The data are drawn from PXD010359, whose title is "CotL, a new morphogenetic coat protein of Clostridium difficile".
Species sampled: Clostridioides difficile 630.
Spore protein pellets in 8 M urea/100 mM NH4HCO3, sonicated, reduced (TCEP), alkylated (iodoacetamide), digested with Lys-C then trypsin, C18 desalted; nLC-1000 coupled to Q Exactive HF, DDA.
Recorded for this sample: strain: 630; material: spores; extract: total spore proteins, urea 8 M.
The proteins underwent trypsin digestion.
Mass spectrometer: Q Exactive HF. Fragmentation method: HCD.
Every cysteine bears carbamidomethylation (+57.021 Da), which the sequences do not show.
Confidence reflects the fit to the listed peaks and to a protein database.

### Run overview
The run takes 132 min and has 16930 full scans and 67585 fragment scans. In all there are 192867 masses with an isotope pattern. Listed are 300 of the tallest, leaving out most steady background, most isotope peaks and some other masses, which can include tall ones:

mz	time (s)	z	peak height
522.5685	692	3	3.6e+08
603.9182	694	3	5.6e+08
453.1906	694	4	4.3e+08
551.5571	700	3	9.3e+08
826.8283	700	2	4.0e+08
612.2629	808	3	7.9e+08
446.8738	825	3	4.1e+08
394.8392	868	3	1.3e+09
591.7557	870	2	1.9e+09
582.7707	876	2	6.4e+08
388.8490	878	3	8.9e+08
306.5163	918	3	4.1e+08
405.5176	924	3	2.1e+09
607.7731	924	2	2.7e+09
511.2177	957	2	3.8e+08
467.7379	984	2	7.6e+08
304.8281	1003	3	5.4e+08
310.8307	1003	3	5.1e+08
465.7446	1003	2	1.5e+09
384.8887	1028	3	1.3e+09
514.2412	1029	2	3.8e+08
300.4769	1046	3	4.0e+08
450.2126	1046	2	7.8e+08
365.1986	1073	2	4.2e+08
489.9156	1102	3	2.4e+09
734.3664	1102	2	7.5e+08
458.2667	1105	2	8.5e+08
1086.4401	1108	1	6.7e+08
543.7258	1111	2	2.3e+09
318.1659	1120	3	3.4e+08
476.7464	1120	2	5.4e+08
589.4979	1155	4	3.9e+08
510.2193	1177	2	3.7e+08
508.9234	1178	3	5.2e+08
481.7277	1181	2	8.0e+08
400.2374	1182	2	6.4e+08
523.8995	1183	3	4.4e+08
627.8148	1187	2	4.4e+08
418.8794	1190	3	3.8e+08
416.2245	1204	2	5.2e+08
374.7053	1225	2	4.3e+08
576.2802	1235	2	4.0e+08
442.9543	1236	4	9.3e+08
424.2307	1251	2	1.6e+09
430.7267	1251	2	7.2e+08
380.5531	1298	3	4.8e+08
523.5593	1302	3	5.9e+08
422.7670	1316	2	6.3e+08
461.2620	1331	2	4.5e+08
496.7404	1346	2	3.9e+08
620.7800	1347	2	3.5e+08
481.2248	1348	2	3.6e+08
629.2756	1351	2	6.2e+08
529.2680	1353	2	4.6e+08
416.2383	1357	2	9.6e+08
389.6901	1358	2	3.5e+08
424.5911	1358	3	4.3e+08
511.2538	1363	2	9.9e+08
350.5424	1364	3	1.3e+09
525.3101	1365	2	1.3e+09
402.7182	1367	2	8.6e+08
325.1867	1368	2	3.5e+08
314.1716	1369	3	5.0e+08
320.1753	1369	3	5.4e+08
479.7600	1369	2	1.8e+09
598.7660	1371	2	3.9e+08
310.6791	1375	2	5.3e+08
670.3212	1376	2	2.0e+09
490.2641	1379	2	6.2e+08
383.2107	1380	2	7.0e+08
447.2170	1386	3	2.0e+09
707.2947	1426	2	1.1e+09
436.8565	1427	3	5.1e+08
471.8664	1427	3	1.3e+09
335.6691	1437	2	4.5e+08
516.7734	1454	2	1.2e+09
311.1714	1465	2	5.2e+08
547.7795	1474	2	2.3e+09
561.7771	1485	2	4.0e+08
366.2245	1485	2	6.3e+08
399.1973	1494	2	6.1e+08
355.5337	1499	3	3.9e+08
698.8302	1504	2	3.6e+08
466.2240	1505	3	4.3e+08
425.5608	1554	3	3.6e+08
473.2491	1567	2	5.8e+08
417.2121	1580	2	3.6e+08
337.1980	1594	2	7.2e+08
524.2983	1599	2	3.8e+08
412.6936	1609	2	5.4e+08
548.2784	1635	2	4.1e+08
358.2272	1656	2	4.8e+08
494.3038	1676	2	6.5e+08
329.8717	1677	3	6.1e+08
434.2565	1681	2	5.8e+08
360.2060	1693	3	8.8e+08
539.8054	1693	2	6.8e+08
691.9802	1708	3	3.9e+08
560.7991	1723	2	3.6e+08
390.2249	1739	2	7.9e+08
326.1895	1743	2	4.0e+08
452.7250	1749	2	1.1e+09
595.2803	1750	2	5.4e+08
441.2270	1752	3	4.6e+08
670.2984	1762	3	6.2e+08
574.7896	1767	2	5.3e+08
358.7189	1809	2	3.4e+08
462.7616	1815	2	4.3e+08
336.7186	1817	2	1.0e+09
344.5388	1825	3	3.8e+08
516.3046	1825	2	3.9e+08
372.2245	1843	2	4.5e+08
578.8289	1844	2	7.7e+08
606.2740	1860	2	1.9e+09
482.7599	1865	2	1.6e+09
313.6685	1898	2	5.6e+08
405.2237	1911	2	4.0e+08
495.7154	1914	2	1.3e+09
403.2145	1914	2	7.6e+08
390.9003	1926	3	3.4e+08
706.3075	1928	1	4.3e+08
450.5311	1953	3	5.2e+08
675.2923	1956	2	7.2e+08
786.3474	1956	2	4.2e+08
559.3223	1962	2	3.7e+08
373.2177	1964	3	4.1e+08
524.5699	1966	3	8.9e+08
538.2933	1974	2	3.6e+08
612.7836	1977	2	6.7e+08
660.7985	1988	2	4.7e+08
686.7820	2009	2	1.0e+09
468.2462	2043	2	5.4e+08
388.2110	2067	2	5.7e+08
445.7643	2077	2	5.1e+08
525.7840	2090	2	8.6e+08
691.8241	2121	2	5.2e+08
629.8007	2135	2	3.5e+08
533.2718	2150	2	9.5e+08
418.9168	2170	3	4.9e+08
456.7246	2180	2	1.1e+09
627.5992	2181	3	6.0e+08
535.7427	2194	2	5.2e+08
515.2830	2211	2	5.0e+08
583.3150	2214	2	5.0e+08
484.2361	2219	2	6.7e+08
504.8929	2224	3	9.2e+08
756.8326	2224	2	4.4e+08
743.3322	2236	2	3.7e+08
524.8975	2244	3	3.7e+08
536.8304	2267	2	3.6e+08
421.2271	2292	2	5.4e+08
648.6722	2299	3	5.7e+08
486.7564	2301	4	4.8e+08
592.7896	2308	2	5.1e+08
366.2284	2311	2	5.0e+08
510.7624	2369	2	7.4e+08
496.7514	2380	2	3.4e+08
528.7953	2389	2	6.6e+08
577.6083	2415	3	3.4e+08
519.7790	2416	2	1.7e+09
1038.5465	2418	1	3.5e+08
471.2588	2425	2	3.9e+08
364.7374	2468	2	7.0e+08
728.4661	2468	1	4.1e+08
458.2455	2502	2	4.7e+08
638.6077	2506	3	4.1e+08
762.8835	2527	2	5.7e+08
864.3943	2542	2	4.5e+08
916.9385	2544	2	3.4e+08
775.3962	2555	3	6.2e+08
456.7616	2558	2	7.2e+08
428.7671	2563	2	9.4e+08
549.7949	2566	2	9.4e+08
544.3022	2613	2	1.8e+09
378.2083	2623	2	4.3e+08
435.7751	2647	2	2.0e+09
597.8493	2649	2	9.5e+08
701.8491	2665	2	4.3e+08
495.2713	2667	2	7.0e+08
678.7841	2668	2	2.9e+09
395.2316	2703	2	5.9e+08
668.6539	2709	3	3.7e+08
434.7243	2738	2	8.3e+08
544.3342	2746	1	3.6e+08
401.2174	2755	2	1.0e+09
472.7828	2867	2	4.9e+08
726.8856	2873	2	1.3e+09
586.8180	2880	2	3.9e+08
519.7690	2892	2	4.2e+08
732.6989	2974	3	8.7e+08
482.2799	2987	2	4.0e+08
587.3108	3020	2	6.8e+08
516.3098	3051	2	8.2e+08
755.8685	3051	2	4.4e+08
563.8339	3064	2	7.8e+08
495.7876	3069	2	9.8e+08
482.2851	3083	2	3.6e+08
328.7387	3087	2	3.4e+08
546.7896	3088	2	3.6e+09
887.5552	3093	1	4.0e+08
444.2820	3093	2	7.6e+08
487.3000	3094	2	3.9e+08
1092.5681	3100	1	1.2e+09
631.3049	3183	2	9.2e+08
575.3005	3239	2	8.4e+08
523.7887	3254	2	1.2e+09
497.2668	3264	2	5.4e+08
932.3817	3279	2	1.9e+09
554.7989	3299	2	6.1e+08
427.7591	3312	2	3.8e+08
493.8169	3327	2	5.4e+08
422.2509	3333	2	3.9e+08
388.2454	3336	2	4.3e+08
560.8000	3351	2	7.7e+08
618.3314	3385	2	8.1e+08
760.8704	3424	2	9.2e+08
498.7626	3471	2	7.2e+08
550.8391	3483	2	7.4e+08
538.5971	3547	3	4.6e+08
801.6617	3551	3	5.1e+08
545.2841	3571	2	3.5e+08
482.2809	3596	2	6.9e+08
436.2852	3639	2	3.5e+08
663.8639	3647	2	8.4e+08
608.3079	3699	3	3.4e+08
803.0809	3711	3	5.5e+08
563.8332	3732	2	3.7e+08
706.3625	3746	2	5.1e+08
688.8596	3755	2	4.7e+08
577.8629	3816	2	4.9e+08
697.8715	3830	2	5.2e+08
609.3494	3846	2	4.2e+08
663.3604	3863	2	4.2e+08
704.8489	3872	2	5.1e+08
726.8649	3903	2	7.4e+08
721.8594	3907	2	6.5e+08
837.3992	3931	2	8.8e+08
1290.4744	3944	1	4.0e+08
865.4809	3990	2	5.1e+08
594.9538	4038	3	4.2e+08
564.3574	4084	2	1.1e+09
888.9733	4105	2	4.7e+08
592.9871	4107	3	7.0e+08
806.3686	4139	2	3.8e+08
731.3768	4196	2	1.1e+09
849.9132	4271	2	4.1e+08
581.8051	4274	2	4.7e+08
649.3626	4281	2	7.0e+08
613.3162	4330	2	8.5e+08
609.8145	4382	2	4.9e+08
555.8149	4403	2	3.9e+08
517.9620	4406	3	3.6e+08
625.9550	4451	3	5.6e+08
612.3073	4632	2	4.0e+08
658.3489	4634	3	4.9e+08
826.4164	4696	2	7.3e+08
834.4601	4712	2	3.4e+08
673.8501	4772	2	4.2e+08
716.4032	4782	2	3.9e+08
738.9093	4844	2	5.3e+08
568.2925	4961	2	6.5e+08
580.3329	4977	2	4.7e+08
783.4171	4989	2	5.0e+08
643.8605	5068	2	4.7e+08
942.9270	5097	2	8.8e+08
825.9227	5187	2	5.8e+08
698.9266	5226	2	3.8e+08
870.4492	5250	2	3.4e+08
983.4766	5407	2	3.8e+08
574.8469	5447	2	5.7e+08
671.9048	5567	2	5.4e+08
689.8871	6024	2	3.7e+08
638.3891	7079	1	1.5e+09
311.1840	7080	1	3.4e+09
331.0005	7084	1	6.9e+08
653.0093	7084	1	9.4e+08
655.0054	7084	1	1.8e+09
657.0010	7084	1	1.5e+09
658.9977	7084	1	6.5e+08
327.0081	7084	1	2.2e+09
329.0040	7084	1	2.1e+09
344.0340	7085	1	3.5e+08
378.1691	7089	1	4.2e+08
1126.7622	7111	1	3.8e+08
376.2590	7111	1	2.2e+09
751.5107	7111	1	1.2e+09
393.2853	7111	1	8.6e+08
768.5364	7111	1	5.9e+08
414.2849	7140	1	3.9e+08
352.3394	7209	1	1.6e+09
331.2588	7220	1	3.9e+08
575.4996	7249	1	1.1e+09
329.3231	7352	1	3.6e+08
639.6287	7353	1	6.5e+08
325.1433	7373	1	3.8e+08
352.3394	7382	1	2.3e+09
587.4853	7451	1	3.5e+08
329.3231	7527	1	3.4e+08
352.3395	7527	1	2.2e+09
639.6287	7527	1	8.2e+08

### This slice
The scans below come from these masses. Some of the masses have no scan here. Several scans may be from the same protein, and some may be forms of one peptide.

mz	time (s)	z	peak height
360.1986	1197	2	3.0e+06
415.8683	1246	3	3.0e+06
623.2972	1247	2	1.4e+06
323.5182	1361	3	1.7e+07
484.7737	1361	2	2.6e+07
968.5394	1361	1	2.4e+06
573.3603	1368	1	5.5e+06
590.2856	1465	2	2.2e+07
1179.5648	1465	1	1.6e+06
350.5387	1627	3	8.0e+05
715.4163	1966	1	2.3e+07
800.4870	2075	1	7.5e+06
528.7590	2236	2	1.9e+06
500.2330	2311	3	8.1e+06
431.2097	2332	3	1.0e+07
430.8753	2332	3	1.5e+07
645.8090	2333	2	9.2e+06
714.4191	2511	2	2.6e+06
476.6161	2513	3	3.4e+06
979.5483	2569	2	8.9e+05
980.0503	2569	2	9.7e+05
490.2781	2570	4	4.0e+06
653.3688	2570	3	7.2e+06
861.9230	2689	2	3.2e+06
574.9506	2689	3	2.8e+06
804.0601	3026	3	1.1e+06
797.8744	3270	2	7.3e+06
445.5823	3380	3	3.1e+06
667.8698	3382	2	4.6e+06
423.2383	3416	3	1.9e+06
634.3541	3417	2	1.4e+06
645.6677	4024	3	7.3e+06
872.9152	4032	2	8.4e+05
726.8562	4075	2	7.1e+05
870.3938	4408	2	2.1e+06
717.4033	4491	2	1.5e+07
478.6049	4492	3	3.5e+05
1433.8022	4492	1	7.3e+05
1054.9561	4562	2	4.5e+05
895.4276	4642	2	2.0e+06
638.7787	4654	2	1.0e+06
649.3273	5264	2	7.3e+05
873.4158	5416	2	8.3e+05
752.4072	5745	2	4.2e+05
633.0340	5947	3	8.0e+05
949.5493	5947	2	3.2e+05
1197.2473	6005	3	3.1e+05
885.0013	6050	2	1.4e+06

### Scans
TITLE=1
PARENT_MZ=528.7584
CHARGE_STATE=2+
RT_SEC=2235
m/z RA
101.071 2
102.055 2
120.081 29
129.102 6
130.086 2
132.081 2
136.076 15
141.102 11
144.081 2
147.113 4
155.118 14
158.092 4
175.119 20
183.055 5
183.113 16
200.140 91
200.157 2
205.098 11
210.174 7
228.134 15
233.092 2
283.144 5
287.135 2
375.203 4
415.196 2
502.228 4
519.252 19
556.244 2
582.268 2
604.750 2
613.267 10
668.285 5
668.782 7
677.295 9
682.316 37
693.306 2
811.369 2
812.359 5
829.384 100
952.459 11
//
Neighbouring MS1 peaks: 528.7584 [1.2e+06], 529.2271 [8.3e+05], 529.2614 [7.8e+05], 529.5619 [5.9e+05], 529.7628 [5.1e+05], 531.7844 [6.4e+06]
Fragment annotation:
101.07  immonium Q
102.06  immonium E
120.08  immonium F
136.08  immonium Y
158.09  y1-NH3+
175.12  y1+
200.14  a2+
228.13  b2+
287.14  y2-NH3+
375.20  b3+
415.20  y6++
502.23  y4-NH3+
519.25  y4+
682.32  y5+
811.37  y6-H2O+
812.36  y6-NH3+
829.38  y6+
Candidate: NIFYSQER
ID confidence: confident, 99%
Protein: Oligopeptidase F (CD630_34890, Q180Y9)

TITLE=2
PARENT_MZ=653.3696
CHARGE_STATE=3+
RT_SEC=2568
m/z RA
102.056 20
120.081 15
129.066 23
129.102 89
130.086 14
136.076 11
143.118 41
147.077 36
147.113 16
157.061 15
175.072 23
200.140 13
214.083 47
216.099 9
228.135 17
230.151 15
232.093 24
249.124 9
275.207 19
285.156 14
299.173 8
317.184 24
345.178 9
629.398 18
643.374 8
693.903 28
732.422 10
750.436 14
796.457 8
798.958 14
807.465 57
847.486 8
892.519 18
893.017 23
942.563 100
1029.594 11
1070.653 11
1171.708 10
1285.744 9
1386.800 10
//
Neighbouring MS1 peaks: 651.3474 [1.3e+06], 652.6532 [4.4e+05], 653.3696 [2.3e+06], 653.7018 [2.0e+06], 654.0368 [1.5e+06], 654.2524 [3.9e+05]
Fragment annotation:
102.06  immonium E
129.10  y1-H2O+
130.09  y1-NH3+
147.08  a2+
147.11  y1+
157.06  b2-H2O+
175.07  b2+
200.14  internal IN-CO
214.08  b3-H2O+
216.10  internal TN
228.14  internal IN
230.15  internal TK
232.09  b3+
275.21  y2+
285.16  internal GIN
317.18  a4+
345.18  b4+
643.37  y11++
693.90  y12++
732.42  y6+
750.44  y13++
798.96  y14-NH3++
807.47  y14++
892.52  y16++
893.02  y16++ isotope
942.56  y8+
1070.65  y9+
1171.71  y10+
1285.74  y11+
1386.80  y12+
Candidate: SSGINLTNTKPIENTIKK
ID confidence: confident, 99%
Protein: Oligopeptidase F (CD630_34890, Q180Y9)

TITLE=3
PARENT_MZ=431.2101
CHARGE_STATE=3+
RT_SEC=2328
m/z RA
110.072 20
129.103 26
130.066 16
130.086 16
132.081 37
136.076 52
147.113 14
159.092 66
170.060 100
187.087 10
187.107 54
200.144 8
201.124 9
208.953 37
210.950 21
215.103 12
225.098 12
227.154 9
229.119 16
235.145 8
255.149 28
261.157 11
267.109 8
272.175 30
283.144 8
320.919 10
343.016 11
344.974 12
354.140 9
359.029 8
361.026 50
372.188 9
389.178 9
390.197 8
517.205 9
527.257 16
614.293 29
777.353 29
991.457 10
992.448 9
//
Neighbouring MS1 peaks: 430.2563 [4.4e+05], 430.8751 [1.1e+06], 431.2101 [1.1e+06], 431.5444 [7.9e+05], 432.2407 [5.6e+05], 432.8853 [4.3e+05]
Fragment annotation:
110.07  immonium H
129.10  y1-H2O+
130.09  y1-NH3+
136.08  immonium Y
147.11  y1+
159.09  immonium W
187.09  y3-NH3++
261.16  y2+
272.18  a2+
354.14  internal SHE
372.19  y3-H2O+
389.18  y6++
390.20  y3+
517.21  internal YSHE
527.26  y4+
614.29  y5+
777.35  y6+
991.46  y8+
Candidate: WIDVYSHENK via the M+1 peak
ID confidence: confident, 99%
Protein: Oligopeptidase F (CD630_34890, Q180Y9)

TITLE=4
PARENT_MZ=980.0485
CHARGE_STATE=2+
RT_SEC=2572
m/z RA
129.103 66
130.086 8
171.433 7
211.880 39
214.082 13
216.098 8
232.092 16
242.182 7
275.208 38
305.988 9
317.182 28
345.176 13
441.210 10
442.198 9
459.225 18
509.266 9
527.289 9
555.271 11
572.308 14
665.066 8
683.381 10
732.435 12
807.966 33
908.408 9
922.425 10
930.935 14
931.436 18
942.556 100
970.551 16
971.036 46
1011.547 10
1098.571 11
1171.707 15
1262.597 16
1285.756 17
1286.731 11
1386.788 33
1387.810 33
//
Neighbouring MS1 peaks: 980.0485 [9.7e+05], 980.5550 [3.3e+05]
Fragment annotation:
129.10  y1-H2O+
130.09  y1-NH3+
214.08  b3-H2O+
216.10  internal TN
232.09  b3+
275.21  y2+
317.18  a4+
345.18  b4+
441.21  b5-H2O+
442.20  b5-NH3+
459.23  b5+
555.27  b6-NH3+
572.31  b6+
732.44  y6+
942.56  y8+
970.55  prec-H2O++
971.04  prec-NH3++
1171.71  y10+
1285.76  y11+
1386.79  y12+
Candidate: SSGINLTNTKPIENTIKK via the M+1 peak
ID confidence: confident, 99%
Protein: Oligopeptidase F (CD630_34890, Q180Y9)

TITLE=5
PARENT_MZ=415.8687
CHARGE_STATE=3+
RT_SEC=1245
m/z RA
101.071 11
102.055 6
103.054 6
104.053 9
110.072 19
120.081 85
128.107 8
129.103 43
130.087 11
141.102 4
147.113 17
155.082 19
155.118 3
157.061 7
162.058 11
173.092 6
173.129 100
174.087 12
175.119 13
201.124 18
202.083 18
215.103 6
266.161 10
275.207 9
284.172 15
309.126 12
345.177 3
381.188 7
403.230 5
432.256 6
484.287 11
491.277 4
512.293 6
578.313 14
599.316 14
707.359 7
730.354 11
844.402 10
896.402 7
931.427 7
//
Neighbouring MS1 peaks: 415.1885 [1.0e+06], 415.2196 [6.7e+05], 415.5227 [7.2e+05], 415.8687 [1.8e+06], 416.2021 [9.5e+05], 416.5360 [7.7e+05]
Fragment annotation:
104.05  immonium M
110.07  immonium H
129.10  y1-H2O+
130.09  y1-NH3+
147.11  y1+
173.13  a2+
174.09  internal NS-CO
201.12  b2+
202.08  internal NS
266.16  y2-H2O+
284.17  y2+
484.29  y4+
599.32  y5+
730.35  y6+
844.40  y7+
931.43  y8+
Candidate: TVNSNMDSLHK
ID confidence: confident, 99%
Protein: Oligopeptidase F (CD630_34890, Q180Y9)

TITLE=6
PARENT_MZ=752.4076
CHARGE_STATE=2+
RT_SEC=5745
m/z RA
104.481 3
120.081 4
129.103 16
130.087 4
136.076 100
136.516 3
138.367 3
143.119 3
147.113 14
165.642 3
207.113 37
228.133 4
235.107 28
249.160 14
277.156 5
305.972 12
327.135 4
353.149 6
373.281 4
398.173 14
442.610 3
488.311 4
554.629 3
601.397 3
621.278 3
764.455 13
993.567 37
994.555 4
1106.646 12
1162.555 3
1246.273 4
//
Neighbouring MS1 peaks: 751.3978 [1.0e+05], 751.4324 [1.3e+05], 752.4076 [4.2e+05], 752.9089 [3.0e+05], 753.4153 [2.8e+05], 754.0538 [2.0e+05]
Fragment annotation:
129.10  y1-H2O+
130.09  y1-NH3+
136.08  immonium Y
147.11  y1+
207.11  a2+
235.11  b2+
249.16  internal YI-CO
277.16  internal YI
327.14  internal YY
373.28  y3+
398.17  b3+
488.31  y4+
601.40  y5+
764.46  y6+
993.57  y8+
1106.65  y9+
Candidate: AYYITQYLDLIK
ID confidence: confident, 99%
Protein: Oligopeptidase F (CD630_34890, Q180Y9)

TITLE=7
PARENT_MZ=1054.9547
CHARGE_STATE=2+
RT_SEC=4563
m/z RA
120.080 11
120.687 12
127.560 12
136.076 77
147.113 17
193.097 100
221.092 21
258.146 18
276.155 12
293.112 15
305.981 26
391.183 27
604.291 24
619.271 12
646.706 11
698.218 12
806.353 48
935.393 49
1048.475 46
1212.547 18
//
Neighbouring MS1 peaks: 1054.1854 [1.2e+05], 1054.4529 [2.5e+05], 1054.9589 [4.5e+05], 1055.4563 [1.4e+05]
Fragment annotation:
136.08  immonium Y
147.11  y1+
193.10  a2+
221.09  b2+
258.15  y2-H2O+
276.16  y2+
293.11  internal YE
391.18  y3+
604.29  y5+
619.27  b6-H2O+
806.35  y7+
935.39  y8+
1048.48  y9+
Candidate: GYESSLEMYLESDNVDEK via the M+1 peak
ID confidence: probable, 90%
Protein: Oligopeptidase F (CD630_34890, Q180Y9)

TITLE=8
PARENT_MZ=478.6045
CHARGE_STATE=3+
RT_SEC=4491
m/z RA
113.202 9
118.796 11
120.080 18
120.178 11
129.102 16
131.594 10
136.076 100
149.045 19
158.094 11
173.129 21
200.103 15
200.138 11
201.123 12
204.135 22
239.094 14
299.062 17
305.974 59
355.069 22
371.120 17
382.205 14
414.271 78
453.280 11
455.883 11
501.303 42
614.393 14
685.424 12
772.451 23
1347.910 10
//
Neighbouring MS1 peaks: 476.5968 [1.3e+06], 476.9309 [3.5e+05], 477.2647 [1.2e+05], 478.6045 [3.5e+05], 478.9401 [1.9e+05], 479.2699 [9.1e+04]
Fragment annotation:
129.10  y1-H2O+
136.08  immonium Y
173.13  internal SI-CO
200.10  b2+
201.12  internal SI
204.14  y2+
382.21  b4-H2O+
414.27  y4+
501.30  y5+
614.39  y6+
685.42  y7+
772.45  y8+
Candidate: AQSIVYSALSPLGK
ID confidence: confident, 99%
Protein: Oligopeptidase F (CD630_34890, Q180Y9)

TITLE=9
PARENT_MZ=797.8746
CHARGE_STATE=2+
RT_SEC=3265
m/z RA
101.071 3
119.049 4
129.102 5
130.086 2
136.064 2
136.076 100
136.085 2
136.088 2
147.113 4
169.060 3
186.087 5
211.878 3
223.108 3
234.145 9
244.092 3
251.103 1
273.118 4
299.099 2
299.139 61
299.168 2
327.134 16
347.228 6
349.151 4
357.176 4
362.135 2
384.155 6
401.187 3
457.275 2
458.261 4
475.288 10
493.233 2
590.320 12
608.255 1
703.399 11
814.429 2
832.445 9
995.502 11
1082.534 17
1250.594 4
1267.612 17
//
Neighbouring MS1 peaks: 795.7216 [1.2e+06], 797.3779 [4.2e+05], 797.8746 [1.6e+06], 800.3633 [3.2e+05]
Fragment annotation:
101.07  immonium Q
129.10  y1-H2O+
130.09  y1-NH3+
136.08  immonium Y
147.11  y1+
186.09  internal GQ
223.11  internal SY-CO
234.15  y2+
244.09  internal DQ
251.10  internal SY
273.12  internal GQS
299.14  a2+
327.13  b2+
347.23  y3+
349.15  internal YGQ
357.18  internal LDQ
384.16  b3+
457.28  y4-H2O+
458.26  y4-NH3+
475.29  y4+
493.23  internal SYEL
590.32  y5+
703.40  y6+
814.43  y7-H2O+
832.45  y7+
995.50  y8+
1082.53  y9+
1250.59  y11-NH3+
1267.61  y11+
Candidate: YYGQSYELDQLSK via the M+1 peak
ID confidence: confident, 99%
Protein: Oligopeptidase F (CD630_34890, Q180Y9)

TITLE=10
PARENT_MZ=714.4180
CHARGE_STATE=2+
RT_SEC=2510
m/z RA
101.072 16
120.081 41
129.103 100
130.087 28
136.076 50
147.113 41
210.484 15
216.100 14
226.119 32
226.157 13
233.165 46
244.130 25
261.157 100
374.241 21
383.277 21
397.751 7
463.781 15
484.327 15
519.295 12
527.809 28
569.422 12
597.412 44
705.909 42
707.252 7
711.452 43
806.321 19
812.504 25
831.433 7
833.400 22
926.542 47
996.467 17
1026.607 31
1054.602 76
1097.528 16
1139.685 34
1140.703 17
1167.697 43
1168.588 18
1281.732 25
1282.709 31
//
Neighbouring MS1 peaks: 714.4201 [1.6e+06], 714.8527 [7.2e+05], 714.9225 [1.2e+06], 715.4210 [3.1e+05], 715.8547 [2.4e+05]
Fragment annotation:
101.07  immonium Q
129.10  y1-H2O+
130.09  y1-NH3+
147.11  y1+
216.10  internal NT
244.13  y2-NH3+
261.16  y2+
374.24  y3+
383.28  b3+
397.75  b7-H2O++
463.78  b8++
484.33  b4+
519.30  b9-NH3++
527.81  b9++
597.41  b5+
705.91  prec-NH3++
711.45  b6+
812.50  b7+
831.43  y7+
926.54  b8+
1026.61  a9+
1054.60  b9+
1167.70  b10+
1281.73  b11+
Candidate: RIITINTNQLNK
ID confidence: confident, 99%
Protein: NAD kinase (ppnK, Q18AP9)

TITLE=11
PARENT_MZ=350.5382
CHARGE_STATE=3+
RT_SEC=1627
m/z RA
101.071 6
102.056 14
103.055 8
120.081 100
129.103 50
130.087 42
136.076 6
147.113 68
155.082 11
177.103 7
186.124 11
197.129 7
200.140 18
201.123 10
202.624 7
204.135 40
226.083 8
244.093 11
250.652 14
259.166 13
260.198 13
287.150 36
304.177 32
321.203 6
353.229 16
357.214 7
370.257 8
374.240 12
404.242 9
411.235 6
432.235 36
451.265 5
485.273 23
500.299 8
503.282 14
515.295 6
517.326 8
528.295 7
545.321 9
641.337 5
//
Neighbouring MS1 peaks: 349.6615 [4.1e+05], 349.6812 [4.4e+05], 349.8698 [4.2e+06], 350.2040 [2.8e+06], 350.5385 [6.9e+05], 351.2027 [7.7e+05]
Fragment annotation:
101.07  immonium Q
102.06  immonium E
120.08  immonium F
129.10  y1-H2O+
130.09  y1-NH3+
147.11  y1+
226.08  internal EN-H2O
244.09  internal EN
260.20  y2+
287.15  b2-NH3+
304.18  b2+
357.21  y3-NH3+
374.24  y3+
404.24  a3+
432.24  b3+
485.27  y4-H2O+
503.28  y4+
517.33  a4+
528.30  b4-NH3+
545.32  b4+
Candidate: FRQIENIK via the M+2 peak
ID confidence: confident, 99%
Protein: NAD kinase (ppnK, Q18AP9)

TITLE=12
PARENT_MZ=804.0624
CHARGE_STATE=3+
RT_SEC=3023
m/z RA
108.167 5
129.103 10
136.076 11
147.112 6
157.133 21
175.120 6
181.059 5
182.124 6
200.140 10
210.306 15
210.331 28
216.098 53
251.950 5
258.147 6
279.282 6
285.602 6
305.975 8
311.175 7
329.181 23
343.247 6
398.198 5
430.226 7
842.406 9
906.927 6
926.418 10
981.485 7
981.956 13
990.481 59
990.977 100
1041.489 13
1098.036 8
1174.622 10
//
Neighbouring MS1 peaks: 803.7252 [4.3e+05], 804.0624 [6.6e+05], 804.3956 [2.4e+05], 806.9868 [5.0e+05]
Fragment annotation:
129.10  y1-H2O+
136.08  immonium Y
147.11  y1+
216.10  b2+
311.18  b3-H2O+
329.18  b3+
430.23  b4+
842.41  y14++
906.93  y15++
981.96  y17-H2O++
990.98  y17++
1041.49  y18++
1098.04  y19++
Candidate: TNLTPAQ[Deamidated]YASELESSDRENRK
ID confidence: possible, 60%
Alternative assignments: TNLTPAQYASELESSDREN[Deamidated]RK (unlikely, 15%); TNLTPAQYASELESSDRENRK via the M+1 peak (unlikely, 15%)
Either deamidation, or the instrument picked a heavier isotope.
Protein: Oligopeptidase F (CD630_34890, Q180Y9)

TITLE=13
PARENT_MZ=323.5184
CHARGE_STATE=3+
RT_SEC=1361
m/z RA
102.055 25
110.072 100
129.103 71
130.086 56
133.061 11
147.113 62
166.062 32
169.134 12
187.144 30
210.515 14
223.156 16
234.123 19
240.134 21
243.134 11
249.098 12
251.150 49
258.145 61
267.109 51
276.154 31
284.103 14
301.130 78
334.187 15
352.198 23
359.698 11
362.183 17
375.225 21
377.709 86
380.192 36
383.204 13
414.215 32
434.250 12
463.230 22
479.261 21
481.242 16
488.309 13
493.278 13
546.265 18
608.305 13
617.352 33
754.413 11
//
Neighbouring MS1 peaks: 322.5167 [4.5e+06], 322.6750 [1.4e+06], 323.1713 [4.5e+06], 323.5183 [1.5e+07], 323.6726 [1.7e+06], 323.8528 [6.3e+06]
Fragment annotation:
102.06  immonium E
110.07  immonium H
129.10  y1-H2O+
130.09  y1-NH3+
147.11  y1+
187.14  a2+
223.16  internal IH-CO
243.13  internal EL
249.10  internal HE-H2O
251.15  internal IH
258.15  y2-H2O+
267.11  internal HE
276.15  y2+
334.19  b3-H2O+
352.20  b3+
362.18  internal IHE-H2O
375.23  y3+
377.71  y6++
380.19  internal IHE
434.25  y7++
463.23  b4-H2O+
479.26  internal HELV
481.24  b4+
488.31  y4+
493.28  internal IHEL
617.35  y5+
754.41  y6+
Candidate: TIHELVEK
ID confidence: confident, 99%
Protein: Oligopeptidase F (CD630_34890, Q180Y9)

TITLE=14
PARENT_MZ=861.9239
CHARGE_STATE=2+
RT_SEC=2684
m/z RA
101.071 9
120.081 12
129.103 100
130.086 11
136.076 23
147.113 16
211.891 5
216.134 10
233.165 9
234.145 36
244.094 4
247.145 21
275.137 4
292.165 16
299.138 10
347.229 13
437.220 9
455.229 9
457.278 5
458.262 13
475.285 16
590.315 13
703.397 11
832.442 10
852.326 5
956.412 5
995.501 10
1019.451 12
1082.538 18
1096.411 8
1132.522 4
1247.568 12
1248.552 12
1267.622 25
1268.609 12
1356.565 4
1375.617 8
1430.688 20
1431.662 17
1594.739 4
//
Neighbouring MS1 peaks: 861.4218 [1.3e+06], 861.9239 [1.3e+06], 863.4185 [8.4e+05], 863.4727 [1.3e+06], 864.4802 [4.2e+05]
Fragment annotation:
101.07  immonium Q
129.10  y1-H2O+
130.09  y1-NH3+
136.08  immonium Y
147.11  y1+
216.13  y2-H2O+
234.15  y2+
244.09  internal DQ
275.14  b2-NH3+
292.17  b2+
347.23  y3+
437.22  b3-H2O+
455.23  b3+
457.28  y4-H2O+
458.26  y4-NH3+
475.29  y4+
590.32  y5+
703.40  y6+
832.44  y7+
995.50  y8+
1019.45  b8+
1082.54  y9+
1132.52  b9+
1247.57  b10+
1267.62  y11+
1375.62  b11+
1430.69  y12+
Candidate: KYYGQSYELDQLSK via the M+1 peak
ID confidence: confident, 99%
Protein: Oligopeptidase F (CD630_34890, Q180Y9)

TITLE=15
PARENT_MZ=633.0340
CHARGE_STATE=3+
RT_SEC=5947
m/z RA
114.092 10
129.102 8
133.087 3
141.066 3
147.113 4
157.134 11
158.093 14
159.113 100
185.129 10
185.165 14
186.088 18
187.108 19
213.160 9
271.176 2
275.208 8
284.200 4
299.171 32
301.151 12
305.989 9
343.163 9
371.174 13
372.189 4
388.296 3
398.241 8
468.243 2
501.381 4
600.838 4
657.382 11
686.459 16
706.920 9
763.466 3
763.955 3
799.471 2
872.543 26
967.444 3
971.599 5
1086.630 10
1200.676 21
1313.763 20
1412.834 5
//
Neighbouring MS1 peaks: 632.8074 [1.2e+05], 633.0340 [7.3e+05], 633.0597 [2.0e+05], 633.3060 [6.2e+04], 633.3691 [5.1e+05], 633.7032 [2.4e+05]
Fragment annotation:
129.10  y1-H2O+
147.11  y1+
157.13  internal AL-CO
158.09  internal NA-CO
159.11  a2+
185.13  internal AL
185.17  internal LV-CO
186.09  internal NA
187.11  b2+
213.16  internal LV
275.21  y2+
284.20  internal ALV
299.17  internal NAL
301.15  b3+
343.16  internal LND
372.19  b4+
388.30  y3+
398.24  internal VNAL
468.24  b5-NH3+
501.38  y4+
600.84  y10++
657.38  y11++
686.46  y6+
706.92  y12++
763.47  y13++
872.54  y7+
971.60  y8+
1086.63  y9+
1200.68  y10+
1313.76  y11+
1412.83  y12+
Candidate: SVNALVLNDVWGQLLKK
ID confidence: confident, 99%
Protein: Oligopeptidase F (CD630_34890, Q180Y9)

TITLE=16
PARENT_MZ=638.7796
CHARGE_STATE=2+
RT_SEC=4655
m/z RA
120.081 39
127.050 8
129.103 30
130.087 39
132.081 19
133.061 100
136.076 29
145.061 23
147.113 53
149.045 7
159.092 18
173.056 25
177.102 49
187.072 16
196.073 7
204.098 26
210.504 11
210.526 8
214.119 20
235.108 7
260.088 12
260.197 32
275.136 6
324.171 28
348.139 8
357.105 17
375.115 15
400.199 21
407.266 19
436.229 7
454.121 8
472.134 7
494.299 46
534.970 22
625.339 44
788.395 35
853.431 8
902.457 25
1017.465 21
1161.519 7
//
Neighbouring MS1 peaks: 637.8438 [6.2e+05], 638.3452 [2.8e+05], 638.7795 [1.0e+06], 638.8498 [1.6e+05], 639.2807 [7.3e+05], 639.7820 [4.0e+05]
Fragment annotation:
120.08  immonium F
129.10  y1-H2O+
130.09  y1-NH3+
136.08  immonium Y
145.06  a2+
147.11  y1+
173.06  b2+
235.11  internal SF
260.09  b3+
260.20  y2+
357.11  b4-H2O+
375.12  b4+
407.27  y3+
472.13  b5-NH3+
494.30  y4+
625.34  y5+
788.40  y6+
1017.47  y8+
1161.52  y10+
Candidate: N[Deamidated]GSDNYMSFLK
ID confidence: confident, 99%
Protein: Oligopeptidase F (CD630_34890, Q180Y9)

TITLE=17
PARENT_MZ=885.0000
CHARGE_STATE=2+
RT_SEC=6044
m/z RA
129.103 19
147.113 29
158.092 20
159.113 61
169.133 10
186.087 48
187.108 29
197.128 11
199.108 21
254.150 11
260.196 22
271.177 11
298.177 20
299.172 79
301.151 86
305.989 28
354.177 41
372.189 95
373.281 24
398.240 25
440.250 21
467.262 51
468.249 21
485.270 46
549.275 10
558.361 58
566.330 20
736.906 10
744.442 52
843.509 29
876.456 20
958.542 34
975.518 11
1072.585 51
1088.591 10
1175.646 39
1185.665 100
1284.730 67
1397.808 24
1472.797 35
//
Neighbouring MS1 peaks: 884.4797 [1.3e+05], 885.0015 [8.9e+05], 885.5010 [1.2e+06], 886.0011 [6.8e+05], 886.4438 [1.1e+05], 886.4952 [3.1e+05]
Compared with scan 15, this peptide measures about 128.09 Da lighter. Recurring here: that scan's b2+, b3+, b4+ and y1+. Shifted by that mass: that scan's y3+ to 260.20 (y2+ here), y4+ to 373.28 (y3+ here), y6+ to 558.36 (y5+ here), y7+ to 744.44 (y6+ here), y8+ to 843.51 (y7+ here).
Fragment annotation:
129.10  y1-H2O+
147.11  y1+
158.09  internal NA-CO
159.11  a2+
186.09  internal NA
187.11  b2+
260.20  y2+
299.17  internal NAL
301.15  b3+
354.18  b4-H2O+
372.19  b4+
373.28  y3+
398.24  internal VNAL
467.26  b5-H2O+
468.25  b5-NH3+
485.27  b5+
558.36  y5+
566.33  b6-H2O+
744.44  y6+
843.51  y7+
958.54  y8+
1072.59  y9+
1185.67  y10+
1284.73  y11+
1397.81  y12+
Candidate: SVNALVLNDVWGQLLK
ID confidence: confident, 99%
Protein: Oligopeptidase F (CD630_34890, Q180Y9)
Further peaks fit a co-eluting peptide: VPTPTVSLVDLVCELK (2+), giving b2+ 197.13, b3+ 298.18, y7+ 876.46, y8+ 975.52, y13+ 1472.80

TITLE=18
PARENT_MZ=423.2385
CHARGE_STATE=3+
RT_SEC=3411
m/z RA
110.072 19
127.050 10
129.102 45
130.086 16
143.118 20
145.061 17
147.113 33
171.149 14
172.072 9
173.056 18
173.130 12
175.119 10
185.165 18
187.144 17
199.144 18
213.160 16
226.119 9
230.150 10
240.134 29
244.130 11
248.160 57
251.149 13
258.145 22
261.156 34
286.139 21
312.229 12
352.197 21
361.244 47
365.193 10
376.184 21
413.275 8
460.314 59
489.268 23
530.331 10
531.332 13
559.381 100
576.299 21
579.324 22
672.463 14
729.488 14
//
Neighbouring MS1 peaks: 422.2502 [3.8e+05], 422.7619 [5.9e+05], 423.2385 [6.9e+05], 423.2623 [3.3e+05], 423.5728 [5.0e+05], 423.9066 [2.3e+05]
Fragment annotation:
110.07  immonium H
129.10  y1-H2O+
130.09  y1-NH3+
147.11  y1+
187.14  a2+
244.13  y2-NH3+
261.16  y2+
352.20  b3+
365.19  internal HLN
376.18  y3+
489.27  y4+
576.30  y5+
579.32  b5+
Candidate: TIHLNLSLDNK
ID confidence: confident, 99%
Protein: NAD kinase (ppnK, Q18AP9)

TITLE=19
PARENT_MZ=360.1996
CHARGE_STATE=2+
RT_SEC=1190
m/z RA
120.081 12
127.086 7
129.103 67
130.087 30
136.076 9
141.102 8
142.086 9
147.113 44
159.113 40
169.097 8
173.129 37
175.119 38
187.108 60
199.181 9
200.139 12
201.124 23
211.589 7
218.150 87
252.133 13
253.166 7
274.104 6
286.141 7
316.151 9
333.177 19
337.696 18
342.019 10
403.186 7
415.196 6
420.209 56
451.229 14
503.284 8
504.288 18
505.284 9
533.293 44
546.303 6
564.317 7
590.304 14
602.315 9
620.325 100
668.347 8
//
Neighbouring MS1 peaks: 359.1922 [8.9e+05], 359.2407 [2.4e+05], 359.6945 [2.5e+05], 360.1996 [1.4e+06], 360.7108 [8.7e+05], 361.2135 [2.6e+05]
Fragment annotation:
129.10  y1-H2O+
130.09  y1-NH3+
147.11  y1+
159.11  a2+
169.10  b2-H2O+
187.11  b2+
200.14  y2-H2O+
201.12  y2-NH3+
218.15  y2+
274.10  internal SDA
316.15  y3-NH3+
333.18  y3+
403.19  y4-NH3+
420.21  y4+
533.29  y5+
602.32  y6-H2O+
620.33  y6+
Candidate: VSISDAK
ID confidence: confident, 99%
Protein: NAD kinase (ppnK, Q18AP9)

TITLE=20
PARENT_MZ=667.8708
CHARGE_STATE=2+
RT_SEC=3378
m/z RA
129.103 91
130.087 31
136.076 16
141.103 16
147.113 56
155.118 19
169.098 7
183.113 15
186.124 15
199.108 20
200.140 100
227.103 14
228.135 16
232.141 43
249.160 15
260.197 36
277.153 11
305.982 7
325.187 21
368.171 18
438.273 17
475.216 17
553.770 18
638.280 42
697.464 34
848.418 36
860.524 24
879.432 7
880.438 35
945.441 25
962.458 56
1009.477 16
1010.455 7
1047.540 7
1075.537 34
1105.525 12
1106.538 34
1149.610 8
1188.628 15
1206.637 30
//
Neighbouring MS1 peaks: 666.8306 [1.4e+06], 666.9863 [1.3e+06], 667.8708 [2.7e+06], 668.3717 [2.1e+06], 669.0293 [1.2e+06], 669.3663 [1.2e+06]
Fragment annotation:
129.10  y1-H2O+
130.09  y1-NH3+
136.08  immonium Y
147.11  y1+
169.10  b2-NH3+
186.12  b2+
200.14  internal IN-CO
228.14  internal IN
260.20  y2+
325.19  internal PIN
368.17  b7++
438.27  internal PINL
475.22  b5+
638.28  b6+
697.46  y6+
848.42  b8+
860.52  y7+
945.44  b9-NH3+
962.46  b9+
1075.54  b10+
1149.61  y10+
1188.63  b11+
1206.64  y11+
Candidate: KGSSDYPINLLK
ID confidence: confident, 99%
Protein: Oligopeptidase F (CD630_34890, Q180Y9)

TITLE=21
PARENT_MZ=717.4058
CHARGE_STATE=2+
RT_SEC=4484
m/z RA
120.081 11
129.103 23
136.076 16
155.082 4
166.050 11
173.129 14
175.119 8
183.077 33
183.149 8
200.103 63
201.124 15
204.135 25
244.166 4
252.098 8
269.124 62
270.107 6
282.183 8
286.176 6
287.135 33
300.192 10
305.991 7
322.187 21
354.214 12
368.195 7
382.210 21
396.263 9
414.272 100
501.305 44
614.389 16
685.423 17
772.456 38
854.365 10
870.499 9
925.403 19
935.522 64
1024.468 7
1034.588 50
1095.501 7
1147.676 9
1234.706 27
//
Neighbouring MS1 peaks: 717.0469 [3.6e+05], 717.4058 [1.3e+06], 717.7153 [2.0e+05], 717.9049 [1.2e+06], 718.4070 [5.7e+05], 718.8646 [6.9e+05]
The same neutral mass as scan 8, in a different charge state and at about the same time. Recurring here: scan 8's b2+, y2+, y4+, y5+, y6+, y7+ and y8+.
Fragment annotation:
129.10  y1-H2O+
136.08  immonium Y
173.13  internal SI-CO
183.08  b2-NH3+
200.10  b2+
201.12  internal SI
204.14  y2+
269.12  b3-H2O+
270.11  b3-NH3+
287.14  b3+
300.19  y3-NH3+
382.21  b4-H2O+
396.26  y4-H2O+
414.27  y4+
501.31  y5+
614.39  y6+
685.42  y7+
772.46  y8+
935.52  y9+
1034.59  y10+
1147.68  y11+
1234.71  y12+
Candidate: AQSIVYSALSPLGK
ID confidence: confident, 99%
Protein: Oligopeptidase F (CD630_34890, Q180Y9)

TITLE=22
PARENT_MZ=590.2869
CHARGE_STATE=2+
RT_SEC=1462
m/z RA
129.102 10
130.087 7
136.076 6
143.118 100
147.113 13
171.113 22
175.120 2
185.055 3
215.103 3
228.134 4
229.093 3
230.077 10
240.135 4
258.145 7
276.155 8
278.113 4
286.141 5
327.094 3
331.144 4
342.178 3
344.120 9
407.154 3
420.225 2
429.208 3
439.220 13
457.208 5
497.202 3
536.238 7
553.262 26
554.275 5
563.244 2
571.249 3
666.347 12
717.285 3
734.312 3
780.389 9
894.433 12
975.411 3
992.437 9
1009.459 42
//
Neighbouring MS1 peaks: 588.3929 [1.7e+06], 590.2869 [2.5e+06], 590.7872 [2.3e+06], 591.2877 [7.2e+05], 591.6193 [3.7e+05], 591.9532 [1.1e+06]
Fragment annotation:
129.10  y1-H2O+
130.09  y1-NH3+
136.08  immonium Y
143.12  a2+
147.11  y1+
171.11  b2+
215.10  internal VD
228.13  internal NI
229.09  internal NN
230.08  internal DN
258.15  a3+
276.16  y2+
278.11  internal NY
286.14  b3+
342.18  internal NNI
344.12  internal DNN
407.15  internal NYE
439.22  y3+
457.21  internal DNNI
497.20  b5-NH3+
536.24  y4-NH3+
553.26  y4+
666.35  y5+
780.39  y6+
894.43  y7+
992.44  y8-NH3+
1009.46  y8+
Candidate: AVDNNINYEK
ID confidence: confident, 99%
Protein: Oligopeptidase F (CD630_34890, Q180Y9)

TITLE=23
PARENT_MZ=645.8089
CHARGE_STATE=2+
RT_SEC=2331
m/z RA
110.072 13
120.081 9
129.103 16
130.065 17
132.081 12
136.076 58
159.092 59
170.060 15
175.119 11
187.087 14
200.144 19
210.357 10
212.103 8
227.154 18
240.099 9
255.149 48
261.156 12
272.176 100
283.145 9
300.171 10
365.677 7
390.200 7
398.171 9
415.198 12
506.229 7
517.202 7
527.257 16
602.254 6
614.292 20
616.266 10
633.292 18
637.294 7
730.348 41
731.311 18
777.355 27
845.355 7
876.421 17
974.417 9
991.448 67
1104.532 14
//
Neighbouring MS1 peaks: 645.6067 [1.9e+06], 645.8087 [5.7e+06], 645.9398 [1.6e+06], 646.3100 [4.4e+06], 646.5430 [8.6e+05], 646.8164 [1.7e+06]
Fragment annotation:
110.07  immonium H
129.10  y1-H2O+
136.08  immonium Y
159.09  immonium W
261.16  y2+
272.18  a2+
300.17  b2+
390.20  y3+
415.20  b3+
517.20  internal YSHE
527.26  y4+
614.29  y5+
637.29  prec-NH3++
777.36  y6+
876.42  y7+
974.42  y8-NH3+
991.45  y8+
1104.53  y9+
Candidate: WIDVYSHENK
ID confidence: confident, 99%
Protein: Oligopeptidase F (CD630_34890, Q180Y9)

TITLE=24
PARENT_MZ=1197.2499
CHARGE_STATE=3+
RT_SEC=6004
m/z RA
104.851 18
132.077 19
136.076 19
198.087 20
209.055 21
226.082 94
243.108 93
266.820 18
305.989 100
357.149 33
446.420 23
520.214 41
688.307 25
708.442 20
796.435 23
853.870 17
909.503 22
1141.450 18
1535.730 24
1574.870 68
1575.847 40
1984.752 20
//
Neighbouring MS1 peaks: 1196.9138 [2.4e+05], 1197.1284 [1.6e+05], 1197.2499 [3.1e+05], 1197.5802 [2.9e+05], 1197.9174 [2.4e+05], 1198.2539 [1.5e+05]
Fragment annotation:
136.08  immonium Y
226.08  b2-NH3+
243.11  b2+
357.15  b3+
520.21  b4+
796.44  y6+
909.50  y7+
Candidate: NQNYFNSNPSIFTHEVASTTNEALLYEMLIK via the M+1 peak
ID confidence: possible, 50%
Protein: Oligopeptidase F (CD630_34890, Q180Y9), if the peptide is right

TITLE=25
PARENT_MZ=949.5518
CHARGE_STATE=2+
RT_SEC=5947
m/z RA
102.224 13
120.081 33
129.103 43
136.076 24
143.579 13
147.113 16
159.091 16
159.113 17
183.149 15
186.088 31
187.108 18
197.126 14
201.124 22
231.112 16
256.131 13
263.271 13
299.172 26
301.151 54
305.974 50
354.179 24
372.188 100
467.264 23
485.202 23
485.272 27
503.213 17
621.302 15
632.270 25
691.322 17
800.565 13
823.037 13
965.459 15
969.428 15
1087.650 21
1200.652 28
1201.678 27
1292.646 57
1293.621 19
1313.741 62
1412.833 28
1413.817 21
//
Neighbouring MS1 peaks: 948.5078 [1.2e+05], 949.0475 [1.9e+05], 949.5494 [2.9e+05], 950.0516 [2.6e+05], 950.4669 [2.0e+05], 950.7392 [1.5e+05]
Fragment annotation:
129.10  y1-H2O+
147.11  y1+
159.09  immonium W
159.11  a2+
187.11  b2+
299.17  internal NAL
301.15  b3+
354.18  b4-H2O+
372.19  b4+
467.26  b5-H2O+
485.27  b5+
1313.74  y11+
1412.83  y12+
Candidate: SVNALVLNDVWGQLLKK via the M+1 peak
ID confidence: probable, 90%
Protein: Oligopeptidase F (CD630_34890, Q180Y9)

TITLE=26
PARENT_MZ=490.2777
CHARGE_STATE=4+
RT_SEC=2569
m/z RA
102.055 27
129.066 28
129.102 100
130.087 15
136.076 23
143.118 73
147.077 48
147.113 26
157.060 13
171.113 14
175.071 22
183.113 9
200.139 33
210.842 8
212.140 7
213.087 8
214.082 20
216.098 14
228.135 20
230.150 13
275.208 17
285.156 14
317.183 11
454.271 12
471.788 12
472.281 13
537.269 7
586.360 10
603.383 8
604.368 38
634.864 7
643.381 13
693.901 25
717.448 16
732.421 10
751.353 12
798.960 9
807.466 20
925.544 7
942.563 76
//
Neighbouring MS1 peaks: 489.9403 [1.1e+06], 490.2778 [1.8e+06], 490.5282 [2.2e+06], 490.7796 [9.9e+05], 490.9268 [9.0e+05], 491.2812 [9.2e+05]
Same neutral mass as scan 2, at another charge and at about the same time. Shared peaks include that scan's b2+, y1+, y2+, y6+, y8+, y11++, y12++ and y14++.
Fragment annotation:
102.06  immonium E
129.10  y1-H2O+
130.09  y1-NH3+
143.12  internal GI-CO
147.08  a2+
147.11  y1+
157.06  b2-H2O+
171.11  internal GI
175.07  b2+
200.14  internal IN-CO
212.14  internal TK-H2O
214.08  b3-H2O+
216.10  internal TN
228.14  internal IN
230.15  internal TK
275.21  y2+
285.16  internal GIN
471.79  y8++
586.36  y10++
603.38  y5+
634.86  y11-NH3++
643.38  y11++
693.90  y12++
732.42  y6+
807.47  y14++
925.54  y8-NH3+
942.56  y8+
Candidate: SSGINLTNTKPIENTIKK
ID confidence: confident, 99%
Protein: Oligopeptidase F (CD630_34890, Q180Y9)

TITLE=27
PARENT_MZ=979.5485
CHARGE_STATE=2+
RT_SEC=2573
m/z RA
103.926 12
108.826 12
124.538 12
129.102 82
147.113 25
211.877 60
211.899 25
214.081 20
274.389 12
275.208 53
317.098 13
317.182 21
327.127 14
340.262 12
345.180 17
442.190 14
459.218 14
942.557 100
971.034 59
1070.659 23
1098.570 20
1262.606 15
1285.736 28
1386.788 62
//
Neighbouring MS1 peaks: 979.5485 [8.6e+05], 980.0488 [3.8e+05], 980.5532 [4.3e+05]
Same neutral mass as scan 26, in a different charge state and at about the same time. Recurring here: that scan's y1+, y2+ and y8+.
Fragment annotation:
129.10  y1-H2O+
147.11  y1+
214.08  b3-H2O+
275.21  y2+
317.18  a4+
345.18  b4+
442.19  b5-NH3+
459.22  b5+
942.56  y8+
971.03  prec-NH3++
1070.66  y9+
1285.74  y11+
1386.79  y12+
Candidate: SSGINLTNTKPIENTIKK
ID confidence: probable, 90%
Protein: Oligopeptidase F (CD630_34890, Q180Y9)

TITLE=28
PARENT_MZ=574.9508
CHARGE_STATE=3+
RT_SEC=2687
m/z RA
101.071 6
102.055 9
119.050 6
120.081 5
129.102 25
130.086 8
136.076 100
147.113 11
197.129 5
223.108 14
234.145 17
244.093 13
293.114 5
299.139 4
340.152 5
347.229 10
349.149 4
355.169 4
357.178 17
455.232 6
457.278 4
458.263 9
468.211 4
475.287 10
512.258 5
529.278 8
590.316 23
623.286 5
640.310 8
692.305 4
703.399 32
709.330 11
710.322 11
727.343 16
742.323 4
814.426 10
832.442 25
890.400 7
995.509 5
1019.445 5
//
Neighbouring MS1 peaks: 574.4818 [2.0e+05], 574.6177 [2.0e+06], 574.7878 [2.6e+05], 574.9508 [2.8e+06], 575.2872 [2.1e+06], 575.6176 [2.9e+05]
Fragment annotation:
101.07  immonium Q
102.06  immonium E
129.10  y1-H2O+
130.09  y1-NH3+
136.08  immonium Y
147.11  y1+
234.15  y2+
244.09  internal DQ
293.11  internal YE
347.23  y3+
349.15  internal YGQ
355.17  b6-H2O++
357.18  internal LDQ
455.23  b3+
457.28  y4-H2O+
458.26  y4-NH3+
475.29  y4+
590.32  y5+
623.29  b5-NH3+
640.31  b5+
703.40  y6+
709.33  b6-H2O+
710.32  b6-NH3+
727.34  b6+
814.43  y7-H2O+
832.44  y7+
890.40  b7+
995.51  y8+
1019.45  b8+
Candidate: KYYGQSYELDQLSK via the M+1 peak
ID confidence: confident, 99%
Protein: Oligopeptidase F (CD630_34890, Q180Y9)

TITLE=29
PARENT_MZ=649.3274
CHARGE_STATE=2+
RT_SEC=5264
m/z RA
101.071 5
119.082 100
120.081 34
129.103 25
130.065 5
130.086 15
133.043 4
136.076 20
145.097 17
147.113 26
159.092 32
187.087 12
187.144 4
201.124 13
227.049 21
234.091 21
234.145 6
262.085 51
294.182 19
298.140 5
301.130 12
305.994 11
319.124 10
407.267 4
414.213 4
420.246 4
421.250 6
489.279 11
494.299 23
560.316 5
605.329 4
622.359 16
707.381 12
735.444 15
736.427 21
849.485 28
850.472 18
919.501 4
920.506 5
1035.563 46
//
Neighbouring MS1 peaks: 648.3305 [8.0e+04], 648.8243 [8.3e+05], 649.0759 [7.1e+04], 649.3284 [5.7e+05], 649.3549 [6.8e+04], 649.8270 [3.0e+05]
Fragment annotation:
101.07  immonium Q
120.08  immonium F
129.10  y1-H2O+
130.09  y1-NH3+
133.04  immonium C(cam)
147.11  y1+
159.09  immonium W
201.12  internal SL
234.09  a2+
262.09  b2+
294.18  y2+
301.13  internal WN
407.27  y3+
414.21  internal WNL
494.30  y4+
605.33  y5-NH3+
622.36  y5+
735.44  y6+
849.49  y7+
1035.56  y8+
Candidate: TCWNLQSLFK via the M+1 peak
ID confidence: confident, 99%
Protein: Oligopeptidase F (CD630_34890, Q180Y9)

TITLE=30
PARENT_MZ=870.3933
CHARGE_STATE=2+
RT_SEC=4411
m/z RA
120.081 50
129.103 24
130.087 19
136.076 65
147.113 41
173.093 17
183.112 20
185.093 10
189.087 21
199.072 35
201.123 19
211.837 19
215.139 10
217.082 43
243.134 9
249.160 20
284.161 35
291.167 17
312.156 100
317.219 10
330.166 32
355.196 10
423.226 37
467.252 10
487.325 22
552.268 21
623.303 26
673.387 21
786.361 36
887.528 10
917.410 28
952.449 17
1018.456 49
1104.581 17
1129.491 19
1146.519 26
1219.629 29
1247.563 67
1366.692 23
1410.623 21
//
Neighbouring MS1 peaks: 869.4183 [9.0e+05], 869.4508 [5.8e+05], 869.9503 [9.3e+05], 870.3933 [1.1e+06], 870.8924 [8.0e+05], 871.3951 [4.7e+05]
Fragment annotation:
120.08  immonium F
129.10  y1-H2O+
130.09  y1-NH3+
136.08  immonium Y
147.11  y1+
189.09  a2+
199.07  b2-H2O+
215.14  internal TL
217.08  b2+
312.16  b3-H2O+
330.17  b3+
423.23  y3+
552.27  y4+
623.30  y5+
786.36  y6+
917.41  y7+
1018.46  y8+
1129.49  y9-NH3+
1146.52  y9+
1247.56  y10+
1410.62  y11+
Candidate: DTLYTQTMYAEFEK
ID confidence: confident, 99%
Protein: Oligopeptidase F (CD630_34890, Q180Y9)

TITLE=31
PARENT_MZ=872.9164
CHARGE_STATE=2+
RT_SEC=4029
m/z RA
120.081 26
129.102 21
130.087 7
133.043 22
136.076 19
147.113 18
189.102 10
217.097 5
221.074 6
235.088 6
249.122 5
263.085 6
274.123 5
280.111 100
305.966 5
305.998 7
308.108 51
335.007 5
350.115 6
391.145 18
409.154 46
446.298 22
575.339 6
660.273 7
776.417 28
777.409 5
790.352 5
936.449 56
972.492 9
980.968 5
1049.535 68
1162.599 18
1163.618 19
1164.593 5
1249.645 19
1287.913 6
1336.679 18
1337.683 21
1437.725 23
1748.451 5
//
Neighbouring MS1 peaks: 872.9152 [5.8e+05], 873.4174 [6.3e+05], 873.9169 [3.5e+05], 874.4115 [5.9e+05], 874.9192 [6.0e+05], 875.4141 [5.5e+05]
Fragment annotation:
120.08  immonium F
129.10  y1-H2O+
130.09  y1-NH3+
133.04  a1+
147.11  y1+
249.12  internal FT
274.12  internal IC
280.11  a2+
308.11  b2+
391.15  b3-H2O+
409.15  b3+
446.30  y4+
575.34  y5+
776.42  y7+
936.45  y8+
1049.54  y9+
1162.60  y10+
1249.65  y11+
1336.68  y12+
1337.68  y12+ isotope
1437.73  y13+
Candidate: CFTSSIICSNESVIK
ID confidence: confident, 99%
Protein: NAD kinase (ppnK, Q18AP9)

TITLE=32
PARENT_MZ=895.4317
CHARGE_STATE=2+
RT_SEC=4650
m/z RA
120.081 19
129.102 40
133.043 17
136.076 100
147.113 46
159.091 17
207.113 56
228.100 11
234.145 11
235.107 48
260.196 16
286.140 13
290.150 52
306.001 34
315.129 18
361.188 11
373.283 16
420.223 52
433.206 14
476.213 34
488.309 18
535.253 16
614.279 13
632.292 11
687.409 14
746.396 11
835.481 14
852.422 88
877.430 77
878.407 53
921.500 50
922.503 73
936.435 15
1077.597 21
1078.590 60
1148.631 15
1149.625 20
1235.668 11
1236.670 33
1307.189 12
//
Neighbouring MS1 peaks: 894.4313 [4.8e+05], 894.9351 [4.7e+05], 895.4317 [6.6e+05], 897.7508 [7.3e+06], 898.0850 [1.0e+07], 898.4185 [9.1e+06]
Fragment annotation:
120.08  immonium F
129.10  y1-H2O+
133.04  immonium C(cam)
136.08  immonium Y
147.11  y1+
207.11  a2+
235.11  b2+
260.20  y2+
315.13  internal AQD
373.28  y3+
488.31  y4+
687.41  y6+
921.50  y8+
922.50  y8+ isotope
1077.60  y10+
1148.63  y11+
1149.63  y11+ isotope
1235.67  y12+
1236.67  y12+ isotope
Candidate: YATGCSAGVSFAQDILK via the M+2 peak
ID confidence: probable, 90%
Protein: Oligopeptidase F (CD630_34890, Q180Y9)

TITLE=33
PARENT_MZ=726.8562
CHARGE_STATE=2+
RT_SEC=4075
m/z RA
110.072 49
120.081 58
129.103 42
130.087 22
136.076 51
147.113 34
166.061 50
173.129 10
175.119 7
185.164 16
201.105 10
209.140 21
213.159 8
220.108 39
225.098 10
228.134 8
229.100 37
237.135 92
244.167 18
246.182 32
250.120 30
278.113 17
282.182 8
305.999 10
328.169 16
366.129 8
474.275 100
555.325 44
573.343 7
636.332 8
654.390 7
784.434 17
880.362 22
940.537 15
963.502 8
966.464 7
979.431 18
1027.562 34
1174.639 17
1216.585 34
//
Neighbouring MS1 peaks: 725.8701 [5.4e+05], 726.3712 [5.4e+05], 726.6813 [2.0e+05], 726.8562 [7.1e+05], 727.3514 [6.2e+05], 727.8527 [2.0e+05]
Fragment annotation:
110.07  immonium H
120.08  immonium F
129.10  y1-H2O+
130.09  y1-NH3+
136.08  immonium Y
147.11  y1+
201.11  internal PM-CO
209.14  a2+
225.10  internal HS
229.10  internal PM
237.14  b2+
246.18  y2+
328.17  internal VPM
366.13  internal SYD
474.28  y4+
573.34  y5+
880.36  b7+
966.46  y8+
979.43  b8+
1216.59  y10+
Candidate: VHSYDMFVPMVK
ID confidence: confident, 99%
Protein: Oligopeptidase F (CD630_34890, Q180Y9)

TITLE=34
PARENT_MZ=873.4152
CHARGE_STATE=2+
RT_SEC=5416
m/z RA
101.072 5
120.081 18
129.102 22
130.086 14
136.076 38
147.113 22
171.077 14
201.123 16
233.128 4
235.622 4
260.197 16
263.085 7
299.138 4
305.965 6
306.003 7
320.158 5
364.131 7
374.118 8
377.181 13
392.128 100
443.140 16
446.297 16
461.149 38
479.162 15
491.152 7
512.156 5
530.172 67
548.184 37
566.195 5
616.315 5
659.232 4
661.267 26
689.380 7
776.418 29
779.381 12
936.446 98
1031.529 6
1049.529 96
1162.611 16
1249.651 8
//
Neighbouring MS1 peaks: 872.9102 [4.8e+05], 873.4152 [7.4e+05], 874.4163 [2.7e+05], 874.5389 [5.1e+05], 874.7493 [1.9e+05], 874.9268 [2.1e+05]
Fragment annotation:
120.08  immonium F
129.10  y1-H2O+
130.09  y1-NH3+
147.11  y1+
201.12  internal SI
260.20  y2+
446.30  y4+
491.15  internal CSNE
689.38  y6+
776.42  y7+
936.45  y8+
1049.53  y9+
1162.61  y10+
1249.65  y11+
Candidate: CFTSSIICSNESVIK via the M+1 peak
ID confidence: confident, 99%
Protein: NAD kinase (ppnK, Q18AP9)

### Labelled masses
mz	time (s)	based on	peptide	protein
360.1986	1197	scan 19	VSISDAK	ppnK
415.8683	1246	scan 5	TVNSNMDSLHK	Oligopeptidase F (Q180Y9)
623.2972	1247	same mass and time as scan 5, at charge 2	TVNSNMDSLHK	Oligopeptidase F (Q180Y9)
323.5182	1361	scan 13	TIHELVEK	Oligopeptidase F (Q180Y9)
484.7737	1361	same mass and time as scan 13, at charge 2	TIHELVEK	Oligopeptidase F (Q180Y9)
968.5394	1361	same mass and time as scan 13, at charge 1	TIHELVEK	Oligopeptidase F (Q180Y9)
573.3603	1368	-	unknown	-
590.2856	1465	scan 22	AVDNNINYEK	Oligopeptidase F (Q180Y9)
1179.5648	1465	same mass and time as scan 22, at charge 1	AVDNNINYEK	Oligopeptidase F (Q180Y9)
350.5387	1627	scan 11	FRQIENIK via the M+2 peak	ppnK
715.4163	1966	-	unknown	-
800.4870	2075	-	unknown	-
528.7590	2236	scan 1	NIFYSQER	Oligopeptidase F (Q180Y9)
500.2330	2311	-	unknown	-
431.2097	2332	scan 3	WIDVYSHENK via the M+1 peak	Oligopeptidase F (Q180Y9)
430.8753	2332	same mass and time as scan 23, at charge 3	WIDVYSHENK	Oligopeptidase F (Q180Y9)
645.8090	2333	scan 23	WIDVYSHENK	Oligopeptidase F (Q180Y9)
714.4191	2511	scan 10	RIITINTNQLNK	ppnK
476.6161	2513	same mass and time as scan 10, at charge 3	RIITINTNQLNK	ppnK
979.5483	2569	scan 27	SSGINLTNTKPIENTIKK	Oligopeptidase F (Q180Y9)
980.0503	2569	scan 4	SSGINLTNTKPIENTIKK via the M+1 peak	Oligopeptidase F (Q180Y9)
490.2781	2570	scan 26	SSGINLTNTKPIENTIKK	Oligopeptidase F (Q180Y9)
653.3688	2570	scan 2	SSGINLTNTKPIENTIKK	Oligopeptidase F (Q180Y9)
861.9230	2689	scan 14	KYYGQSYELDQLSK via the M+1 peak	Oligopeptidase F (Q180Y9)
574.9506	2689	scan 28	KYYGQSYELDQLSK via the M+1 peak	Oligopeptidase F (Q180Y9)
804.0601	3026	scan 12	TNLTPAQ[Deamidated]YASELESSDRENRK (uncertain)	Oligopeptidase F (Q180Y9)
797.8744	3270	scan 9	YYGQSYELDQLSK via the M+1 peak	Oligopeptidase F (Q180Y9)
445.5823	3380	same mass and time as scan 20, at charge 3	KGSSDYPINLLK	Oligopeptidase F (Q180Y9)
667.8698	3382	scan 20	KGSSDYPINLLK	Oligopeptidase F (Q180Y9)
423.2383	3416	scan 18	TIHLNLSLDNK	ppnK
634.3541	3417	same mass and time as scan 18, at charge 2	TIHLNLSLDNK	ppnK
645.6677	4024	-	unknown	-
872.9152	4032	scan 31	CFTSSIICSNESVIK	ppnK
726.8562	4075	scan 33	VHSYDMFVPMVK	Oligopeptidase F (Q180Y9)
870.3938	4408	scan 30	DTLYTQTMYAEFEK	Oligopeptidase F (Q180Y9)
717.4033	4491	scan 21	AQSIVYSALSPLGK	Oligopeptidase F (Q180Y9)
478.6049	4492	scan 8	AQSIVYSALSPLGK	Oligopeptidase F (Q180Y9)
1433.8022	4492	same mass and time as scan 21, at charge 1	AQSIVYSALSPLGK	Oligopeptidase F (Q180Y9)
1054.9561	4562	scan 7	GYESSLEMYLESDNVDEK via the M+1 peak	Oligopeptidase F (Q180Y9)
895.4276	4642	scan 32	YATGCSAGVSFAQDILK via the M+2 peak	Oligopeptidase F (Q180Y9)
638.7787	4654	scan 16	N[Deamidated]GSDNYMSFLK	Oligopeptidase F (Q180Y9)
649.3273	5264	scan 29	TCWNLQSLFK via the M+1 peak	Oligopeptidase F (Q180Y9)
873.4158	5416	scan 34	CFTSSIICSNESVIK via the M+1 peak	ppnK
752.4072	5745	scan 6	AYYITQYLDLIK	Oligopeptidase F (Q180Y9)
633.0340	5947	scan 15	SVNALVLNDVWGQLLKK	Oligopeptidase F (Q180Y9)
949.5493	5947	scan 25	SVNALVLNDVWGQLLKK via the M+1 peak	Oligopeptidase F (Q180Y9)
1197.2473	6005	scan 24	NQNYFNSNPSIFTHEVASTTNEALLYEMLIK via the M+1 peak (uncertain)	Oligopeptidase F (Q180Y9), if the peptide is right
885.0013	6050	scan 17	SVNALVLNDVWGQLLK	Oligopeptidase F (Q180Y9)

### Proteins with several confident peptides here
- Scans 1, 2, 3, 4, 5, 6, 7, 8, 9, 12, 13, 14, 15, 16, 17, 20, 21, 22, 23, 25, 26, 27, 28, 29, 30, 32 and 33: 20 peptides of Oligopeptidase F (CD630_34890, Q180Y9). These scans cover residues 21-30, 190-210, 238-263, 271-281, 295-330, 344-353, 438-471, 474-503 and 521-578 of its 590 residues. Scan 24 may belong here too.
- Scans 10, 11, 18, 19, 31 and 34: 5 peptides of NAD kinase (ppnK, Q18AP9). These scans cover residues 3-14, 134-144, 196-210 and 232-246 of its 266 residues.